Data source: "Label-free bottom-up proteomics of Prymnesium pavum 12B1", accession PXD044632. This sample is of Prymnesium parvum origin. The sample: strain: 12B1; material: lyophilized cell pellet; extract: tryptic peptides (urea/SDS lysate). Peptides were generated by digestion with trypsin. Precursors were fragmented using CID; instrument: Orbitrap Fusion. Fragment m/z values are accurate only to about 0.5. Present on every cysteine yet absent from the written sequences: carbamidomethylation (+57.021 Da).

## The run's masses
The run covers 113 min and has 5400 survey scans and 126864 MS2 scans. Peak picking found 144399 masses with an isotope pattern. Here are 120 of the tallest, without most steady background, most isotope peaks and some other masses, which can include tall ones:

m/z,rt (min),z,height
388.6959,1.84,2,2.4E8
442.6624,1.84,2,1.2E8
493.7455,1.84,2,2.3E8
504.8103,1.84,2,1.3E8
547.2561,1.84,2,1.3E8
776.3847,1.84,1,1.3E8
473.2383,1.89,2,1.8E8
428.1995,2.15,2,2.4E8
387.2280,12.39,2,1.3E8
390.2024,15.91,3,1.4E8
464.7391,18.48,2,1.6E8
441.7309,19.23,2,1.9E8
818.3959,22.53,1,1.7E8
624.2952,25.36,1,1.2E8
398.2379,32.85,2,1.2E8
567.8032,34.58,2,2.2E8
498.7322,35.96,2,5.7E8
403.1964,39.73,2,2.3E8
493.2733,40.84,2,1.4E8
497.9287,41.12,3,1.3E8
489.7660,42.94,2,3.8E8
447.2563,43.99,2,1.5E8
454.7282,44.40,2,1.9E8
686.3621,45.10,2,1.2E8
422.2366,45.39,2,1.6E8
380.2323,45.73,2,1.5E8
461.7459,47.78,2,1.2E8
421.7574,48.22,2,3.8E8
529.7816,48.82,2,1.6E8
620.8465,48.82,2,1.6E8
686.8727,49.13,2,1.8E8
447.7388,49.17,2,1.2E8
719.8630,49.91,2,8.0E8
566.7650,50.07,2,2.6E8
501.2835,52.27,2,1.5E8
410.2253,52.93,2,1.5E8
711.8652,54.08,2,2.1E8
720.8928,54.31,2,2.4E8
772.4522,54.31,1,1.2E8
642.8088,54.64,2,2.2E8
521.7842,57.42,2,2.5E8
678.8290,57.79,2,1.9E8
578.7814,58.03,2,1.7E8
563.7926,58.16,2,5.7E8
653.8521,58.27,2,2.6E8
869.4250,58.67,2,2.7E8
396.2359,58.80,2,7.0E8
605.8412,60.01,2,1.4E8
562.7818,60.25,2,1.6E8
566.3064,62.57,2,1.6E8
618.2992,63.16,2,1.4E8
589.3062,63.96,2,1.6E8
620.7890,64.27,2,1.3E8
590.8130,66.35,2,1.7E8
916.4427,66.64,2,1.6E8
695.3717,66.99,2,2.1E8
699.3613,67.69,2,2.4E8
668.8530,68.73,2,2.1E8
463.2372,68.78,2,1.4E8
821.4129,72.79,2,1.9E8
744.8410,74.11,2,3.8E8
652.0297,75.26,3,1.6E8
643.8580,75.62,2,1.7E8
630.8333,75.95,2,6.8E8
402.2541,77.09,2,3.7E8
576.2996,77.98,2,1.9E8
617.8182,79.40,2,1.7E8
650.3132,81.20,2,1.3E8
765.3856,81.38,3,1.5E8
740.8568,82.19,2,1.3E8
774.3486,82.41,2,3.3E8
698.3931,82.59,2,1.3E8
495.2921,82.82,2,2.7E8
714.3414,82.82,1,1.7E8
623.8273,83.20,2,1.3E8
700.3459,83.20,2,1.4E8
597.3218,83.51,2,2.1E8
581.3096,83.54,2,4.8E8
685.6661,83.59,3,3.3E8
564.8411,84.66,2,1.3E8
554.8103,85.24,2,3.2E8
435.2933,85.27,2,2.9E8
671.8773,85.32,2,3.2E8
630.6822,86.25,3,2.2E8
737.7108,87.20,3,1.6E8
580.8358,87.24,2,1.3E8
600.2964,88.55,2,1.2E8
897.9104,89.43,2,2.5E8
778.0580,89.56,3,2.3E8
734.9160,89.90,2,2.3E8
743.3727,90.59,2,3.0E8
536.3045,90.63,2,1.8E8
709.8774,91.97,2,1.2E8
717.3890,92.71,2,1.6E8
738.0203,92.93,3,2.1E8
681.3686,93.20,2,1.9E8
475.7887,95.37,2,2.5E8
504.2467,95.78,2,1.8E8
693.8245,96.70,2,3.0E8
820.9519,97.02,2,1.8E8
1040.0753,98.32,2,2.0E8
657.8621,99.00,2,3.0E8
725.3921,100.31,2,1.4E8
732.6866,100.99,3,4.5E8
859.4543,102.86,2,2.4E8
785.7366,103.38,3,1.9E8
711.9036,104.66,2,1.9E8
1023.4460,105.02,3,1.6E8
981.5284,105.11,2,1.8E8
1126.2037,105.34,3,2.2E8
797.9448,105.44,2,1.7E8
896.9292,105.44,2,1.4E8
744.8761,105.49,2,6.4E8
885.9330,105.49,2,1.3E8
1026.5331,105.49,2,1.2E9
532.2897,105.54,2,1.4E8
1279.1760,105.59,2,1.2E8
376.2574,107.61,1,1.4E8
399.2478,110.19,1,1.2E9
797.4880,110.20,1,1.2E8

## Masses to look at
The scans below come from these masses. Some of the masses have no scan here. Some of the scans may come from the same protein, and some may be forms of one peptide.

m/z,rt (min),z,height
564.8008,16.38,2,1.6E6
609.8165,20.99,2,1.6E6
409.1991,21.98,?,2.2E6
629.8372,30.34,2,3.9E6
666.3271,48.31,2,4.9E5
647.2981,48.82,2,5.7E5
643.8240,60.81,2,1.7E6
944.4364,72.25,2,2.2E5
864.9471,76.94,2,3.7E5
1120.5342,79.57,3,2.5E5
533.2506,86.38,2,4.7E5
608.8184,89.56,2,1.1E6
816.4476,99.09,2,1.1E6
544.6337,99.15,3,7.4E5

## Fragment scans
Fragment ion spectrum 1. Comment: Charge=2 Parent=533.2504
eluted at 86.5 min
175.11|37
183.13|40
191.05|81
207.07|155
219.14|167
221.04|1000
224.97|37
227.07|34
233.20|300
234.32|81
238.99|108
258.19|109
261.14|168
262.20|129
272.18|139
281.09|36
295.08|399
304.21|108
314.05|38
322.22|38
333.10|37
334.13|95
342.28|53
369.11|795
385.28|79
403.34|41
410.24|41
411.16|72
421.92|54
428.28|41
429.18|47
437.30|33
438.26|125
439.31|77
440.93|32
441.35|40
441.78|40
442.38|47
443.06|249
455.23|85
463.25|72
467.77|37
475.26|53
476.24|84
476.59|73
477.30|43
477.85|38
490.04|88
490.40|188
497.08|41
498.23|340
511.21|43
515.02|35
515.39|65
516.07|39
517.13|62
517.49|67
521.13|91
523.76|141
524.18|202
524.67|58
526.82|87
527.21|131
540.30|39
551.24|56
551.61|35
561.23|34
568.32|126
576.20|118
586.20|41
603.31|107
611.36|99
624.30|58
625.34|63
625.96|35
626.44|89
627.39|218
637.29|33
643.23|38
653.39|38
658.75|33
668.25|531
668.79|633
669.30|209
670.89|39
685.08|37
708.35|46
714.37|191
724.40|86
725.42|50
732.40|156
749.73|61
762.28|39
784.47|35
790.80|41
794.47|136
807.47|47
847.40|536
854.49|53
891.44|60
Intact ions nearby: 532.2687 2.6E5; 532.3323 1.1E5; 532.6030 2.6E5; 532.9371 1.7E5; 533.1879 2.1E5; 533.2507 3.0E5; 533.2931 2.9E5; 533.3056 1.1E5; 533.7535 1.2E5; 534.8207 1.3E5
Ion assignments: y1 +R at 175.11 | y2 +E at 304.21 | y3 +W at 490.40 | y4 +L at 603.31 | y5 +E at 732.40 | y6 +D at 847.40 | y7++ +F at 498.23 | b2 +AF at 219.14 | b3 +D at 334.13 | b4 +E at 463.25 | b5 +L at 576.20 | b6 +W at 762.28 | b7 +E at 891.44 | y5-H2O at 714.37 | a2 at 191.05 | parent-H2O++ at 524.18
Proposed peptides:
  AFDELWER, probability 99%
Protein: Cilia- and flagella-associated protein 53 (AB1Y20_009099, A0AB34JZE6)

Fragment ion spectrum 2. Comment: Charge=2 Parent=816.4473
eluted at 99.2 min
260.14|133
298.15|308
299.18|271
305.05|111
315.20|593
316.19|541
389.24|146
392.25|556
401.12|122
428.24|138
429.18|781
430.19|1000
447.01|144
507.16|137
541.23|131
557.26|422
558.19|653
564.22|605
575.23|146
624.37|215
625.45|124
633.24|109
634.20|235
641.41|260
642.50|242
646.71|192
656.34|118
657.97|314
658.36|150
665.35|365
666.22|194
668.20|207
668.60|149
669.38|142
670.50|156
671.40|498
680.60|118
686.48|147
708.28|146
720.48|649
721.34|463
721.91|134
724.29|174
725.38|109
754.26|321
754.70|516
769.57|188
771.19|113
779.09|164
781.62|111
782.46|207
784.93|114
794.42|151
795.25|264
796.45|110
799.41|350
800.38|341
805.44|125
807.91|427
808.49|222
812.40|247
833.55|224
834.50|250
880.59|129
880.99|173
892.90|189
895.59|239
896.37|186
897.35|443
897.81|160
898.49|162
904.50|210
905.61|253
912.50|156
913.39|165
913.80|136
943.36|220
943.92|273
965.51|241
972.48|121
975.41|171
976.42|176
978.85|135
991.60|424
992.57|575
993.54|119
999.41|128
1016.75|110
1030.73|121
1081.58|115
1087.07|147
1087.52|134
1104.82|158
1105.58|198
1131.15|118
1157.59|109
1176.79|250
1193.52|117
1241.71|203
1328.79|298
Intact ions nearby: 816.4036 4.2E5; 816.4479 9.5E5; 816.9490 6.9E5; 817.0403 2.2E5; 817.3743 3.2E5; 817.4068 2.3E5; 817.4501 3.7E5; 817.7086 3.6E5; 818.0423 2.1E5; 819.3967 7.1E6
Ion assignments: y3 +SAK at 305.05 | y4 +S at 392.25 | y6 +QL at 633.24 | y7 +S at 720.48 | y8 +L at 833.55 | y9 +A at 904.50 | y10 +S at 991.60 | y11 +L at 1104.82 | b6 at 641.41 | b8 +SA at 799.41 | b9 +L at 912.50 | b10 +S at 999.41 | b6-NH3 at 624.37 | b8-NH3 at 782.46 | b9-NH3 at 895.59 | parent-H2O++ at 807.91
Proposed peptides:
  SQLQALSALSQLSSAK, probability 99%
Protein: HECT-type E3 ubiquitin transferase (AB1Y20_007617, A0AB34IW00)

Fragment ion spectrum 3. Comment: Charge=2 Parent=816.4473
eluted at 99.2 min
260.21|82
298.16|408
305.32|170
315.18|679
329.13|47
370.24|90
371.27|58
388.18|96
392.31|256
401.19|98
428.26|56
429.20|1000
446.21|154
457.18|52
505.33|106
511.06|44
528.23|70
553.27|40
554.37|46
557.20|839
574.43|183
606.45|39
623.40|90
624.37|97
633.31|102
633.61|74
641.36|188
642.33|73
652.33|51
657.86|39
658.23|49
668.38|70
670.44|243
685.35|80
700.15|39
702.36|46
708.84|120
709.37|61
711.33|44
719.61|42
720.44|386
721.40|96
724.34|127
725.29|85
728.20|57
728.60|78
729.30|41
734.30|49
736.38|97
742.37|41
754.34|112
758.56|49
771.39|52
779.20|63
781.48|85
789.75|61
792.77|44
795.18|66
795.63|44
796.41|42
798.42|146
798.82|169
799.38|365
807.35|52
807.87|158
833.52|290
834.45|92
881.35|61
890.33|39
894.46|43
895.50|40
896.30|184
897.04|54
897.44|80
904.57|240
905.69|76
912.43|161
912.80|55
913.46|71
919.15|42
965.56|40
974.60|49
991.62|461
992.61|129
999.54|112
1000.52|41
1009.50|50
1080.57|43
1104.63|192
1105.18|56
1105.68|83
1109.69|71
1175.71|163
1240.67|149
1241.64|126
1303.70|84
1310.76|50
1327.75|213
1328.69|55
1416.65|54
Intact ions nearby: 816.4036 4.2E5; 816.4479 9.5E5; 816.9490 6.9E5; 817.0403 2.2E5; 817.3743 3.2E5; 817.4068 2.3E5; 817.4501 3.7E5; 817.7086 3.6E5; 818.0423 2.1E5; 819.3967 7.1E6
The same precursor as scan 2 and at about the same time. Recurring here: scan 2's y3, y4, y6, y7, y8, y9, y10 and y11.
Ion assignments: y3 +SAK at 305.32 | y4 +S at 392.31 | y5 +L at 505.33 | y6 +Q at 633.31 | y7 +S at 720.44 | y8 +L at 833.52 | y9 +A at 904.57 | y10 +S at 991.62 | y11 +L at 1104.63 | y12 +A at 1175.71 | y13 +Q at 1303.70 | b3 +SQL at 329.13 | b5 +QA at 528.23 | b6 +L at 641.36 | b8 +SA at 799.38 | b9 +L at 912.43 | b10 +S at 999.54 | b12 +QL at 1240.67 | b13 +S at 1327.75 | y7-H2O at 702.36 | y10-NH3 at 974.60 | b6-H2O at 623.40 | b6-NH3 at 624.37 | b7-NH3 at 711.33 | b8-H2O at 781.48 | b9-H2O at 894.46 | b11-H2O at 1109.69 | b13-NH3 at 1310.76 | a4 at 429.20 | b6 M+1 at 642.33 | y7 M+1 at 721.40 | y8 M+1 at 834.45 | y9 M+1 at 905.69 | y10 M+1 at 992.61 | b10 M+1 at 1000.52 | b12 M+1 at 1241.64 | b13 M+1 at 1328.69
Proposed peptides:
  SQLQALSALSQLSSAK, probability 99%
Protein: HECT-type E3 ubiquitin transferase (AB1Y20_007617, A0AB34IW00)

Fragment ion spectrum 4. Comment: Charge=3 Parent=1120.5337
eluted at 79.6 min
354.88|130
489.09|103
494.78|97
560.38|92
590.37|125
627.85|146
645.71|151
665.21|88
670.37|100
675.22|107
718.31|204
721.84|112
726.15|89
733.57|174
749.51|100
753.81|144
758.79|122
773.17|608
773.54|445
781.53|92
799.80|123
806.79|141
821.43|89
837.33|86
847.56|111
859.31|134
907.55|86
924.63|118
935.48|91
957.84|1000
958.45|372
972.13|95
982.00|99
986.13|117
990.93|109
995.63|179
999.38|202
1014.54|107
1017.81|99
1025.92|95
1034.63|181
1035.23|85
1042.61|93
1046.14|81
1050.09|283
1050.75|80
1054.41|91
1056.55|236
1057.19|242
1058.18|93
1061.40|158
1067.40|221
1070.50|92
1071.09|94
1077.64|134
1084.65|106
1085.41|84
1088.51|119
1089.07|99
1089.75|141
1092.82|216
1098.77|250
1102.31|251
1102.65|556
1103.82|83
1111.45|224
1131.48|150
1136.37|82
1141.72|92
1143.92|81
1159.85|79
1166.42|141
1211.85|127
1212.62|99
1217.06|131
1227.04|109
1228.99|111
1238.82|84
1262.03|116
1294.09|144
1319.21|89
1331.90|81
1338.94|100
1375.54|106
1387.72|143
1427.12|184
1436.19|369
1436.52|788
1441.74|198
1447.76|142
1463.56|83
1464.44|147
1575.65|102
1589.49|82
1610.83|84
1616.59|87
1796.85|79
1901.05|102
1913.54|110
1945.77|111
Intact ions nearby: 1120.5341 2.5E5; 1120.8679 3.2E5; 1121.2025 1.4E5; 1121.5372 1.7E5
Ion assignments: y6 at 773.17 | y9 +PLD at 1098.77 | y17++ at 990.93 | y22++ at 1211.85 | y26++ at 1387.72 | y27++ +P at 1436.52 | y27+++ at 957.84 | b8 at 837.33 | b12 at 1238.82 | b28++ at 1464.44
Proposed peptides:
  TSWNPPPGTTQAAAP[+15.9949]APQQSTRPLDPGWEER, probability 15%
  TSWNPPPGTTQAAAPAP[+15.9949]QQSTRPLDPGWEER, probability 15%
  other, probability 70%
Localization is not certain.
Protein: HECT-type E3 ubiquitin transferase (AB1Y20_007617, A0AB34IW00), if the peptide is right

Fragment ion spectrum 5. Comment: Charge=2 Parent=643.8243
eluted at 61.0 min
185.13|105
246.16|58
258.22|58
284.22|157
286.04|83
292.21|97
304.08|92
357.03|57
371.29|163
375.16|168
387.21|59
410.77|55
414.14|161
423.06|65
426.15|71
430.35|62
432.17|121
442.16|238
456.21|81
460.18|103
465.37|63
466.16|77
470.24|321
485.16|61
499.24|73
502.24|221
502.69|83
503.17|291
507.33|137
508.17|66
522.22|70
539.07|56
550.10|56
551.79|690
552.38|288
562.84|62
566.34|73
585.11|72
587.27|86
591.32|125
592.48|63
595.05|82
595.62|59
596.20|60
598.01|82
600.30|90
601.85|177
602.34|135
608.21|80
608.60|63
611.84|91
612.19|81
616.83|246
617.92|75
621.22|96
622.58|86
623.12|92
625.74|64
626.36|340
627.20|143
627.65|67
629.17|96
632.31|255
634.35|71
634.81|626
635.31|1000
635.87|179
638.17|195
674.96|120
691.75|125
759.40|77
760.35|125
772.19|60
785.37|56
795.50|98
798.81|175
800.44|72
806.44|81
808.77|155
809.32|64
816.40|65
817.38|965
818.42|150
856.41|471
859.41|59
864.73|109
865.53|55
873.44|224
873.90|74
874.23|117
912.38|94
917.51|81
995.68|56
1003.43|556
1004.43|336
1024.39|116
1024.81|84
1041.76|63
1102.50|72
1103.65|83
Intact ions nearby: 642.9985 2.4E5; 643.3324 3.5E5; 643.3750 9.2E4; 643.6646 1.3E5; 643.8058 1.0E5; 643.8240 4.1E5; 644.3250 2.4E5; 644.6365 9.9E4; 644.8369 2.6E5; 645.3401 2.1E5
Ion assignments: y2 +AR at 246.16 | y3 +E at 375.16 | y4 +Q at 503.17 | y5 +E at 632.31 | y6 +Q at 760.35 | y7 +G at 817.38 | y8 +W at 1003.43 | y8++ at 502.24 | y9 +V at 1102.50 | y9++ at 551.79 | y10++ +A at 587.27 | b2 +LA at 185.13 | b3 +V at 284.22 | b4 +W at 470.24 | b8 at 912.38 | y4-H2O at 485.16 | b9-NH3 at 1024.39 | a4 at 442.16 | a5 at 499.24 | parent-H2O++ at 634.81 | y7 M+1 at 818.42 | y8 M+1 at 1004.43
Proposed peptides:
  LAVWGQEQEAR, probability 99%
Protein: Cilia- and flagella-associated protein 53 (AB1Y20_009099, A0AB34JZE6)

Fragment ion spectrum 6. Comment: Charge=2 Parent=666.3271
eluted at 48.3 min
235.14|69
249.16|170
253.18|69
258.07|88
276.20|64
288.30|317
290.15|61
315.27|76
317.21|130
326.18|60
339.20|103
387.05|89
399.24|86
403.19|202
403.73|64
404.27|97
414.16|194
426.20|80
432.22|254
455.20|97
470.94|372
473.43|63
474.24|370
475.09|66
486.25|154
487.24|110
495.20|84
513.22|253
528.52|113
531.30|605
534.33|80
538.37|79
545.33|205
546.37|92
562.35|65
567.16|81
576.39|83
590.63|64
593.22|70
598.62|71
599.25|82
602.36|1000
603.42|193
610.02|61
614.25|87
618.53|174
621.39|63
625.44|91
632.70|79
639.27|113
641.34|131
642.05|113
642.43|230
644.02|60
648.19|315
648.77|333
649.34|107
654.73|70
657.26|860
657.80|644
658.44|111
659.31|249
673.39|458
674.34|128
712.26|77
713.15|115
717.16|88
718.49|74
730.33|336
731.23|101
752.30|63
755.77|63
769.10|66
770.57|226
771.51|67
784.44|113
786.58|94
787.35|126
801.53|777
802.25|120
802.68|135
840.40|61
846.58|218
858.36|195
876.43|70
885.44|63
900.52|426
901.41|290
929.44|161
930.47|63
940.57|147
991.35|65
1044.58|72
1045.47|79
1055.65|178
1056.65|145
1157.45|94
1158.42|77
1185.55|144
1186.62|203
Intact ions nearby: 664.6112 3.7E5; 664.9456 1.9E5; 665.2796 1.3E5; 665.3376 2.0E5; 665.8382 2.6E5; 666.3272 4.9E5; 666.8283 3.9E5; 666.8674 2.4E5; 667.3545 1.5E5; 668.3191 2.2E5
Ion assignments: y2 +LR at 288.30 | y3 +D at 403.19 | y4 +A at 474.24 | y5 +A at 545.33 | y6 +G at 602.36 | y7 +A at 673.39 | y8 +Q at 801.53 | y9 +V at 900.52 | y10++ +A at 486.25 | b3 +SSD at 290.15 | b5 +AA at 432.22 | b6 +V at 531.30 | b7 +Q at 659.31 | b8 +A at 730.33 | b9 +G at 787.35 | b10 +A at 858.36 | b11 +A at 929.44 | b12 +D at 1044.58 | y8-NH3 at 784.44 | b5-H2O at 414.16 | b6-H2O at 513.22 | b7-H2O at 641.34 | b8-H2O at 712.26 | b10-H2O at 840.40 | parent-H2O++ at 657.26 | y4 M+1 at 475.09 | y5 M+1 at 546.37 | y6 M+1 at 603.42 | y7 M+1 at 674.34 | b8 M+1 at 731.23 | y9 M+1 at 901.41 | b11 M+1 at 930.47
Proposed peptides:
  SSDAAVQAGAADLR, probability 99%
Protein: Serine/threonine-protein phosphatase 1 regulatory subunit 10 (AB1Y20_008818, A0AB34IUY0)

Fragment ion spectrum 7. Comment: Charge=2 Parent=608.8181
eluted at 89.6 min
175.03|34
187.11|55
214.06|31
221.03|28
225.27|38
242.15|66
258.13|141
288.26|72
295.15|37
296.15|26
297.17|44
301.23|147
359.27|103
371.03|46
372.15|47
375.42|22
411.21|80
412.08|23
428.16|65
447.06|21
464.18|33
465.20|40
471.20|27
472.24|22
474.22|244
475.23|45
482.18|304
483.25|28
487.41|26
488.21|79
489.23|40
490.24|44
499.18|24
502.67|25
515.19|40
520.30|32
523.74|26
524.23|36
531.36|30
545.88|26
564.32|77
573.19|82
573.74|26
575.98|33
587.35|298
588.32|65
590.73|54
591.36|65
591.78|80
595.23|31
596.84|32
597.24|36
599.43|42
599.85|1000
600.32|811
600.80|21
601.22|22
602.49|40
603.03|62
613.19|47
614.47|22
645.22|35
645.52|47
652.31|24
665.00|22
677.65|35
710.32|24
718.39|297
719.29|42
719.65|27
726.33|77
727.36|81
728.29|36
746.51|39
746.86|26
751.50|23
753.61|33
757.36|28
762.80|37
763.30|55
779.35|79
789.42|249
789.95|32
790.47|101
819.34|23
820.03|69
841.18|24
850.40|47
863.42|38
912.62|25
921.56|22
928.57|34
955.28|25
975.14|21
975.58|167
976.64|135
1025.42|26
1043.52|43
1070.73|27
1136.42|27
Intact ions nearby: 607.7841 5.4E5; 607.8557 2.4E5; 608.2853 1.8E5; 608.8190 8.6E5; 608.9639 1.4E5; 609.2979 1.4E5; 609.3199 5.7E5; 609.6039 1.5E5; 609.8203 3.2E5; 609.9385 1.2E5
Ion assignments: y1 +R at 175.03 | y2 +I at 288.26 | y3 +A at 359.27 | y4 +D at 474.22 | y5 +L at 587.35 | y6 +M at 718.39 | y7 +A at 789.42 | y9 +GE at 975.58 | b2 +QI at 242.15 | b4 +GE at 428.16 | b5 +A at 499.18 | b4-NH3 at 411.21 | b5-NH3 at 482.18 | b7-NH3 at 726.33 | a2 at 214.06 | parent-H2O++ at 599.85 | b4-NH3 M+1 at 412.08 | y4 M+1 at 475.23 | b5-NH3 M+1 at 483.25 | y5 M+1 at 588.32 | y6 M+1 at 719.29
Proposed peptides:
  QIGEAMLDAIR, probability 99%
Protein: Lipid-binding serum glycoprotein N-terminal domain-containing protein (AB1Y20_018046, A0AB34JMC5)

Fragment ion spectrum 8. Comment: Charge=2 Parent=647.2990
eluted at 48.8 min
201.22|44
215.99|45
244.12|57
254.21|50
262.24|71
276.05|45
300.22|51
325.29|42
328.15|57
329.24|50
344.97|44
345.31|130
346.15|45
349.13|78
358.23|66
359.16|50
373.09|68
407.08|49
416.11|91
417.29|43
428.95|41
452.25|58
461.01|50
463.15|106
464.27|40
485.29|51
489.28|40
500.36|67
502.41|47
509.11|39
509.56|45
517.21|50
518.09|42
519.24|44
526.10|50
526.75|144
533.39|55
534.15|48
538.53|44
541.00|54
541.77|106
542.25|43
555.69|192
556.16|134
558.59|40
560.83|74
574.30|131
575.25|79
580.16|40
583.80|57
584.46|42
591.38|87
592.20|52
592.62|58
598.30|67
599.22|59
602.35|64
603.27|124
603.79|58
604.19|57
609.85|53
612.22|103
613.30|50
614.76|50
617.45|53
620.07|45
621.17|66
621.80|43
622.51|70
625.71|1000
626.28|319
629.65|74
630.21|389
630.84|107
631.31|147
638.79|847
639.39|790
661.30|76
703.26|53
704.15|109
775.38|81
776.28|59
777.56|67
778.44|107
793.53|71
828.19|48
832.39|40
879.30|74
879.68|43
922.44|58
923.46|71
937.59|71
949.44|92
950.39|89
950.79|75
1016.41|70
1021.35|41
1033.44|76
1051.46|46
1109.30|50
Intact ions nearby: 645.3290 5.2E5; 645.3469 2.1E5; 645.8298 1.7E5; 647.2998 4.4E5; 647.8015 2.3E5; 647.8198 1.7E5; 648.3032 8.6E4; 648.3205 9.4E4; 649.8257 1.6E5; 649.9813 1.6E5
Ion assignments: y2 +SR at 262.24 | y3 +S at 349.13 | y4 +N at 463.15 | y5 +Q at 591.38 | y8 +ATW at 949.44 | y9++ +C at 555.69 | y10++ +L at 612.22 | b3 +ALC at 345.31 | b4 +A at 416.11 | b5 +T at 517.21 | b6 +W at 703.26 | y2-H2O at 244.12 | y5-NH3 at 574.30 | y4 M+1 at 464.27
Proposed peptides:
  ALCATWQNSSR, probability 99%
Protein: Ribosome biogenesis protein WDR12 homolog (AB1Y20_015579, A0AB34K0V2)

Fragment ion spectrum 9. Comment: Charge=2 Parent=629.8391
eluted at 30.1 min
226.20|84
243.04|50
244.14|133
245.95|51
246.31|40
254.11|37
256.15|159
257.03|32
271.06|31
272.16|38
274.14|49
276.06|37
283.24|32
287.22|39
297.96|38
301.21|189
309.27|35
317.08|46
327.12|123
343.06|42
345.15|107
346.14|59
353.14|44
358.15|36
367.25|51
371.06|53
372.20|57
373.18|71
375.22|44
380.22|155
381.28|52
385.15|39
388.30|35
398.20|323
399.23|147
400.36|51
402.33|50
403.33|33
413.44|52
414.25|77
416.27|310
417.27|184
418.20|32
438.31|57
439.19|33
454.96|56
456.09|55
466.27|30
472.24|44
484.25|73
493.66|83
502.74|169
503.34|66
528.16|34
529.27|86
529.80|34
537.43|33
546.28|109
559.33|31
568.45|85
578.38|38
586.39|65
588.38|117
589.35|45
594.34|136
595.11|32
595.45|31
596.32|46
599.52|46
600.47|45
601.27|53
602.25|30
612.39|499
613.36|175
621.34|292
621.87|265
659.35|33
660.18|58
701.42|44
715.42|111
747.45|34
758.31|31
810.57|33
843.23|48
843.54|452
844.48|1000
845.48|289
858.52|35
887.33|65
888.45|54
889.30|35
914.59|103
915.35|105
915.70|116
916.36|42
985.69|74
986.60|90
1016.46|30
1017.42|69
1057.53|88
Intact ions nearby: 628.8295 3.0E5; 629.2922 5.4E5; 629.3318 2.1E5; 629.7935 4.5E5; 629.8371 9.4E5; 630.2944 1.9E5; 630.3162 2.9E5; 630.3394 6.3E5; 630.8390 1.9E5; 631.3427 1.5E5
Ion assignments: y2 +AR at 246.31 | y3 +V at 345.15 | y4 +A at 416.27 | y13++ at 594.34 | b3 +ATV at 272.16 | b5 +AA at 414.25 | b7 +AT at 586.39 | b10 +AGE at 843.54 | b11 +A at 914.59 | y3-H2O at 327.12 | y4-H2O at 398.20 | b3-H2O at 254.11 | b7-H2O at 568.45 | a3 at 244.14
Proposed peptides:
  ATVAAATAGEAVAR, probability 50%
  other, probability 50%
Protein: Uncharacterized protein (AB1Y20_005584, A0AB34J4M0), if the peptide is right

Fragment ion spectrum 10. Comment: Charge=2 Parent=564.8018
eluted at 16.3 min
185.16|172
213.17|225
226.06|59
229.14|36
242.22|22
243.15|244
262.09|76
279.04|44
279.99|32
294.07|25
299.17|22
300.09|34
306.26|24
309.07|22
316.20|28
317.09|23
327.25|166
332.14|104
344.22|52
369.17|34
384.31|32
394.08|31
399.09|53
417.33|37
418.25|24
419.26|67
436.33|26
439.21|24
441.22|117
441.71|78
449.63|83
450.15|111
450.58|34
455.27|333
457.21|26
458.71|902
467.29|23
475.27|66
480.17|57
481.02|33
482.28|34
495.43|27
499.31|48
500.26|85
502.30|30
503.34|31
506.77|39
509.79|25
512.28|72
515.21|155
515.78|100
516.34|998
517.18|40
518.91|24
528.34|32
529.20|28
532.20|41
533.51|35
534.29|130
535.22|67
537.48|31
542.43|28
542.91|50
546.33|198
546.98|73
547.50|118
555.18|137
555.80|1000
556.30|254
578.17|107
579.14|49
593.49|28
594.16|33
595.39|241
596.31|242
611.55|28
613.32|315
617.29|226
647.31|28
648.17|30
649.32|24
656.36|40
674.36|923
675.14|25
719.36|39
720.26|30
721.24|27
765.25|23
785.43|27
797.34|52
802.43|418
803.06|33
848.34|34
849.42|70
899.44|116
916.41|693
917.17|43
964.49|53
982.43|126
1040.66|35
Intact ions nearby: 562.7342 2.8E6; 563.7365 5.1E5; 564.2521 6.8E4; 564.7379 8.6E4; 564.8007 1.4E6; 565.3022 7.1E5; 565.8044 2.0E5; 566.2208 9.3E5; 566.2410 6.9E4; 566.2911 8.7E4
Ion assignments: y3 +GQK at 332.14 | y4 +S at 419.26 | y5 +P at 516.34 | y6 +T at 617.29 | y7 +G at 674.36 | y8 +Q at 802.43 | y9 +N at 916.41 | y9++ at 458.71 | y10++ +L at 515.21 | b2 +VL at 213.17 | b3 +N at 327.25 | b4 +Q at 455.27 | b5 +G at 512.28 | b6 +T at 613.32 | b8 +PS at 797.34 | b10 +GQ at 982.43 | y5-NH3 at 499.31 | y7-H2O at 656.36 | y8-NH3 at 785.43 | y9-NH3 at 899.44 | b6-H2O at 595.39 | b6-NH3 at 596.31 | b10-H2O at 964.49 | a2 at 185.16 | a3 at 299.17 | parent-H2O++ at 555.80 | y5 M+1 at 517.18
Proposed peptides:
  VLNQGTPSGQK, probability 99%
Protein: Lipid-binding serum glycoprotein N-terminal domain-containing protein (AB1Y20_018046, A0AB34JMC5)

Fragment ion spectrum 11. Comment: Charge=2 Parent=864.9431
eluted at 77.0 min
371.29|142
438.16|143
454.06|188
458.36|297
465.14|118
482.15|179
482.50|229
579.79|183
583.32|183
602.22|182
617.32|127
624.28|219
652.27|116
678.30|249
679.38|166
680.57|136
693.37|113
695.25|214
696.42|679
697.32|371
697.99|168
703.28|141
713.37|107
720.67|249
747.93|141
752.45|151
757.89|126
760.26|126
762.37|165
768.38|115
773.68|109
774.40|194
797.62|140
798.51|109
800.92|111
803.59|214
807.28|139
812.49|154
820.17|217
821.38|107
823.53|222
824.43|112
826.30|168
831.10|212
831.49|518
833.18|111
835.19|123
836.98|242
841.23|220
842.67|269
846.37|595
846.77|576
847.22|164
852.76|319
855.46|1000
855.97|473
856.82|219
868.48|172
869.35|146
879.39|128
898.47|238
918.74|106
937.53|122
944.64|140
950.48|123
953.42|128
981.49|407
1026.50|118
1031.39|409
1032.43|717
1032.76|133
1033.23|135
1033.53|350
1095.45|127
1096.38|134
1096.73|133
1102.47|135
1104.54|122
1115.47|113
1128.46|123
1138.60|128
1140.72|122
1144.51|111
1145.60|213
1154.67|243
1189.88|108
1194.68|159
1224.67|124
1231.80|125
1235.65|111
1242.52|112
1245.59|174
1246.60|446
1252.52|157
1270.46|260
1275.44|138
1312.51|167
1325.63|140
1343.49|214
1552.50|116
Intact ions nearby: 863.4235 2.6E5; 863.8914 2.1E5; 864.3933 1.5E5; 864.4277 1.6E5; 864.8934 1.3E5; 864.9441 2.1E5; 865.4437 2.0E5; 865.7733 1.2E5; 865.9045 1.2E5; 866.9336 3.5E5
Ion assignments: y6 at 703.28 | y7 +A at 774.40 | y8 +G at 831.49 | y9 +L at 944.64 | y11 +SA at 1102.47 | y12 +E at 1231.80 | b9 at 898.47 | b11 +GA at 1026.50 | b12 +Q at 1154.67 | b14 +SA at 1312.51 | b7-H2O at 696.42 | b8-NH3 at 768.38 | b10-H2O at 937.53 | b13-NH3 at 1224.67 | parent-H2O++ at 855.46 | b7-H2O M+1 at 697.32
Proposed peptides:
  ANAQIESALGAQSAELR, probability 98%
Protein: AIR9-like A9 domain-containing protein (AB1Y20_003692, A0AB34J4L2)

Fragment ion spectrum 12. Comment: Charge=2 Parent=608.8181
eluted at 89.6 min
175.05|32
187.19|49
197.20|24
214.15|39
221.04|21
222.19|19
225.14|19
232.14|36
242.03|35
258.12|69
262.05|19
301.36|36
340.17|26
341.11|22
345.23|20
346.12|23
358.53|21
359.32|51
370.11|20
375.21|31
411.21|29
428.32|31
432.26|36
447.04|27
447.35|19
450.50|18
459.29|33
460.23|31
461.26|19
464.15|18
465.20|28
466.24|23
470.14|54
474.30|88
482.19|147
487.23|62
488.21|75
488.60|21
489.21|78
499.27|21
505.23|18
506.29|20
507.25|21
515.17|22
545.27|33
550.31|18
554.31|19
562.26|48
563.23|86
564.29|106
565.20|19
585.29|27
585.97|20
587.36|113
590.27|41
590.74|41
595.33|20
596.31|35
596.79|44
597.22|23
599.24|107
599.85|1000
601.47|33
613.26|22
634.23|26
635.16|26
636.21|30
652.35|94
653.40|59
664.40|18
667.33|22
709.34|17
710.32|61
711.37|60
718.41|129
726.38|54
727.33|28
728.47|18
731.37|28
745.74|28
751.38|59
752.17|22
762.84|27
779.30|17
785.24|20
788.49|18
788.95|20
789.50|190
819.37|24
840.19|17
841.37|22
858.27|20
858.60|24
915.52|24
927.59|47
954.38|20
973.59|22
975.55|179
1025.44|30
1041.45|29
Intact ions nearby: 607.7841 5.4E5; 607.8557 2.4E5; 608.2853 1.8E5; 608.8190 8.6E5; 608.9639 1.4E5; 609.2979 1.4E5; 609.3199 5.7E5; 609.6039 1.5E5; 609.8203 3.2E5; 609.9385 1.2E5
The same precursor as scan 7 and at about the same time. Shared peaks include that scan's b4, b5, y3, y4, y5, y6, y7 and y9.
Ion assignments: y3 +AIR at 359.32 | y4 +D at 474.30 | y5 +L at 587.36 | y6 +M at 718.41 | y7 +A at 789.50 | y9 +GE at 975.55 | b4 at 428.32 | b5 +A at 499.27 | b4-NH3 at 411.21 | b5-NH3 at 482.19 | b6-NH3 at 613.26 | b7-NH3 at 726.38 | b8-NH3 at 841.37 | a2 at 214.15 | parent-H2O++ at 599.85 | b7-NH3 M+1 at 727.33
Proposed peptides:
  QIGEAMLDAIR, probability 99%
Protein: Lipid-binding serum glycoprotein N-terminal domain-containing protein (AB1Y20_018046, A0AB34JMC5)

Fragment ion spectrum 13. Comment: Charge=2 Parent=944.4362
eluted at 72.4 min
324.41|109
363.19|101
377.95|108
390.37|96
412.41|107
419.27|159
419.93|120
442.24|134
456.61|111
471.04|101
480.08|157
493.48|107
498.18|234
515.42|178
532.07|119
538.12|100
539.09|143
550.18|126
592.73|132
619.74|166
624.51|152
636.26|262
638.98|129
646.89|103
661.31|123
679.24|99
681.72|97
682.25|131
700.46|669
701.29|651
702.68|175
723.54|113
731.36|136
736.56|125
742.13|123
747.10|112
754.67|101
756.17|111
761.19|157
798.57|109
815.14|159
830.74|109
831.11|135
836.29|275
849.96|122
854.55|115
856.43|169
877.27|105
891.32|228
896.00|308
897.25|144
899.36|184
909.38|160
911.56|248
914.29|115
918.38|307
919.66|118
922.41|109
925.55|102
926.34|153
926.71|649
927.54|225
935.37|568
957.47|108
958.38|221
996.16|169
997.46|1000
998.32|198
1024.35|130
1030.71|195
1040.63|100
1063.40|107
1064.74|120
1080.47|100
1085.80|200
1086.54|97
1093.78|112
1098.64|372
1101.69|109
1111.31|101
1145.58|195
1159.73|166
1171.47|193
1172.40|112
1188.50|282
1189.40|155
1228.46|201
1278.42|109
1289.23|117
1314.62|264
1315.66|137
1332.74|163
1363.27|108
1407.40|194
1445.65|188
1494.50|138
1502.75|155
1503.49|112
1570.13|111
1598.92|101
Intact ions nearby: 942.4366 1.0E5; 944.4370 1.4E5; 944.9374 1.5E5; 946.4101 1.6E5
Ion assignments: y3 +EDR at 419.27 | y6 +PAI at 700.46 | y9 +PAE at 997.46 | y10 +T at 1098.64 | y12 +SE at 1314.62 | y13 +M at 1445.65 | y13++ at 723.54 | y14 +G at 1502.75 | b7 at 661.31 | b9 +ET at 891.32 | b12 +PAE at 1188.50 | b12-NH3 at 1171.47 | parent-H2O++ at 935.37 | y9 M+1 at 998.32 | b12-NH3 M+1 at 1172.40 | b12 M+1 at 1189.40 | y12 M+1 at 1315.66
Proposed peptides:
  TNGLGMSETPAEPAIEDR, probability 99%
Protein: Serine/threonine-protein phosphatase 1 regulatory subunit 10 (AB1Y20_008818, A0AB34IUY0)

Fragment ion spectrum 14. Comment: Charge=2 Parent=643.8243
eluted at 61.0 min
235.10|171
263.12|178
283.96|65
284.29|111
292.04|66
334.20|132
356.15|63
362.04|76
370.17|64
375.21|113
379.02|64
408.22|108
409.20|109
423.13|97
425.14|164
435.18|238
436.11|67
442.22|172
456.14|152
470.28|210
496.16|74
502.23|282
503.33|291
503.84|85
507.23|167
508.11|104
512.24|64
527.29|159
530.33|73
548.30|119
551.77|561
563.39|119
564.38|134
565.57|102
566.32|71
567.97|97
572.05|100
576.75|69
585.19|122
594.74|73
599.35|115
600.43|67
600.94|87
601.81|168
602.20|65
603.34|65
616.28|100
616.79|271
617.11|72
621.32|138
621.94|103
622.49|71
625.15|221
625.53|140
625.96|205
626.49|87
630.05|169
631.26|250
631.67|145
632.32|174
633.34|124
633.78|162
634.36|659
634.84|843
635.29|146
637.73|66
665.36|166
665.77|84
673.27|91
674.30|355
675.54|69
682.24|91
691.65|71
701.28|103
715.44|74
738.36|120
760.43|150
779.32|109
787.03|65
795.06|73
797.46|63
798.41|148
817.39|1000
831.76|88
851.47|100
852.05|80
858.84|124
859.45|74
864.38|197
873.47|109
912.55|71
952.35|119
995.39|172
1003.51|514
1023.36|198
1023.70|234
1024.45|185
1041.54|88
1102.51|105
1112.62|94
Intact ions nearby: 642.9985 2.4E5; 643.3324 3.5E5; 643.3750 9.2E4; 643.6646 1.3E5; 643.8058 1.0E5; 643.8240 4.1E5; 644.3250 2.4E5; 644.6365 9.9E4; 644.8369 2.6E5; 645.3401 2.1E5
The same precursor as scan 5 and at about the same time. Shared peaks include scan 5's y4, y5, y6, y7, y8, y8++, y9 and y9++.
Ion assignments: y3 +EAR at 375.21 | y4 +Q at 503.33 | y5 +E at 632.32 | y6 +Q at 760.43 | y7 +G at 817.39 | y7++ at 409.20 | y8 +W at 1003.51 | y8++ at 502.23 | y9 +V at 1102.51 | y9++ at 551.77 | b3 +LAV at 284.29 | b4 +W at 470.28 | b5 +G at 527.29 | b8 +QEQ at 912.55 | b9 +E at 1041.54 | b10 +A at 1112.62 | a4 at 442.22 | parent-H2O++ at 634.84
Proposed peptides:
  LAVWGQEQEAR, probability 99%
Protein: Cilia- and flagella-associated protein 53 (AB1Y20_009099, A0AB34JZE6)

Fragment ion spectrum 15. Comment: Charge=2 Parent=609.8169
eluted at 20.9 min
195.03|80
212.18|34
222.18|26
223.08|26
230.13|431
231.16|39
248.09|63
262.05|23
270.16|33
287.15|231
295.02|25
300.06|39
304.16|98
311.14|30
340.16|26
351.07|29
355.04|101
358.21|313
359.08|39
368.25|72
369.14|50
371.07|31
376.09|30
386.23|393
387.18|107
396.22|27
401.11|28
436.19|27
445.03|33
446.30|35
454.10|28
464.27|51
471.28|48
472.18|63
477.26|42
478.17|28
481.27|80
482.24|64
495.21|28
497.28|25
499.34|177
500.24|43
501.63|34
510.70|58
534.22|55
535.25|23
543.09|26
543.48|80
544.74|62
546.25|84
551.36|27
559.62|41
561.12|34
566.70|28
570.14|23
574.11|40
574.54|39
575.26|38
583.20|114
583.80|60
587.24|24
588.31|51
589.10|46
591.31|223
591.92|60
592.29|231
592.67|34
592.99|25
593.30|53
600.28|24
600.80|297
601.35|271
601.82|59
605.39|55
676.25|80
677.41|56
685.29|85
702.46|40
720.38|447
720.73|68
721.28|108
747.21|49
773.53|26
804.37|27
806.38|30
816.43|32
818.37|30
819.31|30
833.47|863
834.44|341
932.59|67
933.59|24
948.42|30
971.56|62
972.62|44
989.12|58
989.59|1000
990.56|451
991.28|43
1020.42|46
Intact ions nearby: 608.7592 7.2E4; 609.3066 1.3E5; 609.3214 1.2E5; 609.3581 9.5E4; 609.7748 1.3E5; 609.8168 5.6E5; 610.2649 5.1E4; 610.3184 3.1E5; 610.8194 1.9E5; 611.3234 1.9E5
Ion assignments: y2 +TK at 248.09 | y4 +TQ at 477.26 | y5 +N at 591.31 | y6 +E at 720.38 | y7 +I at 833.47 | y8 +V at 932.59 | y9 +G at 989.59 | b2 +TQ at 230.13 | b3 +G at 287.15 | b4 +V at 386.23 | b5 +I at 499.34 | y7-NH3 at 816.43 | b2-H2O at 212.18 | b3-NH3 at 270.16 | b4-H2O at 368.25 | b5-H2O at 481.27 | a4 or y3-H2O at 358.21 | parent-H2O++ at 600.80 | b4 M+1 at 387.18 | b5 M+1 at 500.24 | y7 M+1 at 834.44 | y8 M+1 at 933.59 | y9 M+1 at 990.56
Proposed peptides:
  TQGVIENTQTK, probability 99%
Protein: Cilia- and flagella-associated protein 53 (AB1Y20_009099, A0AB34JZE6)

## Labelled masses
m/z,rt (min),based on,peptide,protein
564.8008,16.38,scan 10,VLNQGTPSGQK,Lipid-binding serum glycoprotein N-terminal domain-containing protein (A0AB34JMC5)
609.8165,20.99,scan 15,TQGVIENTQTK,Cilia- and flagella-associated protein 53 (A0AB34JZE6)
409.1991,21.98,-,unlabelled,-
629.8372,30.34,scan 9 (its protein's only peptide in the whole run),ATVAAATAGEAVAR (only a guess),"Uncharacterized protein (A0AB34J4M0), if the peptide is right (rests on one peptide)"
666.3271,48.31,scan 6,SSDAAVQAGAADLR,Serine/threonine-protein phosphatase 1 regulatory subunit 10 (A0AB34IUY0)
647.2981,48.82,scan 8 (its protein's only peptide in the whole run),ALCATWQNSSR,Ribosome biogenesis protein WDR12 homolog (A0AB34K0V2) (rests on one peptide)
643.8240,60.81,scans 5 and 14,LAVWGQEQEAR,Cilia- and flagella-associated protein 53 (A0AB34JZE6)
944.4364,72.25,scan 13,TNGLGMSETPAEPAIEDR,Serine/threonine-protein phosphatase 1 regulatory subunit 10 (A0AB34IUY0)
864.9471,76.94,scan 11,ANAQIESALGAQSAELR,AIR9-like A9 domain-containing protein (A0AB34J4L2)
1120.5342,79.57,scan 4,TSWNPPPGTTQAAAP[+15.9949]APQQSTRPLDPGWEER (only a guess),"HECT-type E3 ubiquitin transferase (A0AB34IW00), if the peptide is right"
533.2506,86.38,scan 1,AFDELWER,Cilia- and flagella-associated protein 53 (A0AB34JZE6)
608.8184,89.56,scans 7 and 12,QIGEAMLDAIR,Lipid-binding serum glycoprotein N-terminal domain-containing protein (A0AB34JMC5)
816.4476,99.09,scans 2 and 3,SQLQALSALSQLSSAK,HECT-type E3 ubiquitin transferase (A0AB34IW00)
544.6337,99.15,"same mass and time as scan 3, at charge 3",SQLQALSALSQLSSAK,HECT-type E3 ubiquitin transferase (A0AB34IW00)

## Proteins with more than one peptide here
- Scans 1, 5, 14 and 15: 3 peptides of Cilia- and flagella-associated protein 53 (AB1Y20_009099, A0AB34JZE6). These scans cover residues 44-54, 174-181 and 350-360 of its 480 residues.
- Scans 6 and 13: 2 peptides of Serine/threonine-protein phosphatase 1 regulatory subunit 10 (AB1Y20_008818, A0AB34IUY0). These scans cover residues 212-225 and 480-497 of its 825 residues.
- Scans 7, 10 and 12: 2 peptides of Lipid-binding serum glycoprotein N-terminal domain-containing protein (AB1Y20_018046, A0AB34JMC5). These scans cover residues 199-209 and 273-283 of its 306 residues.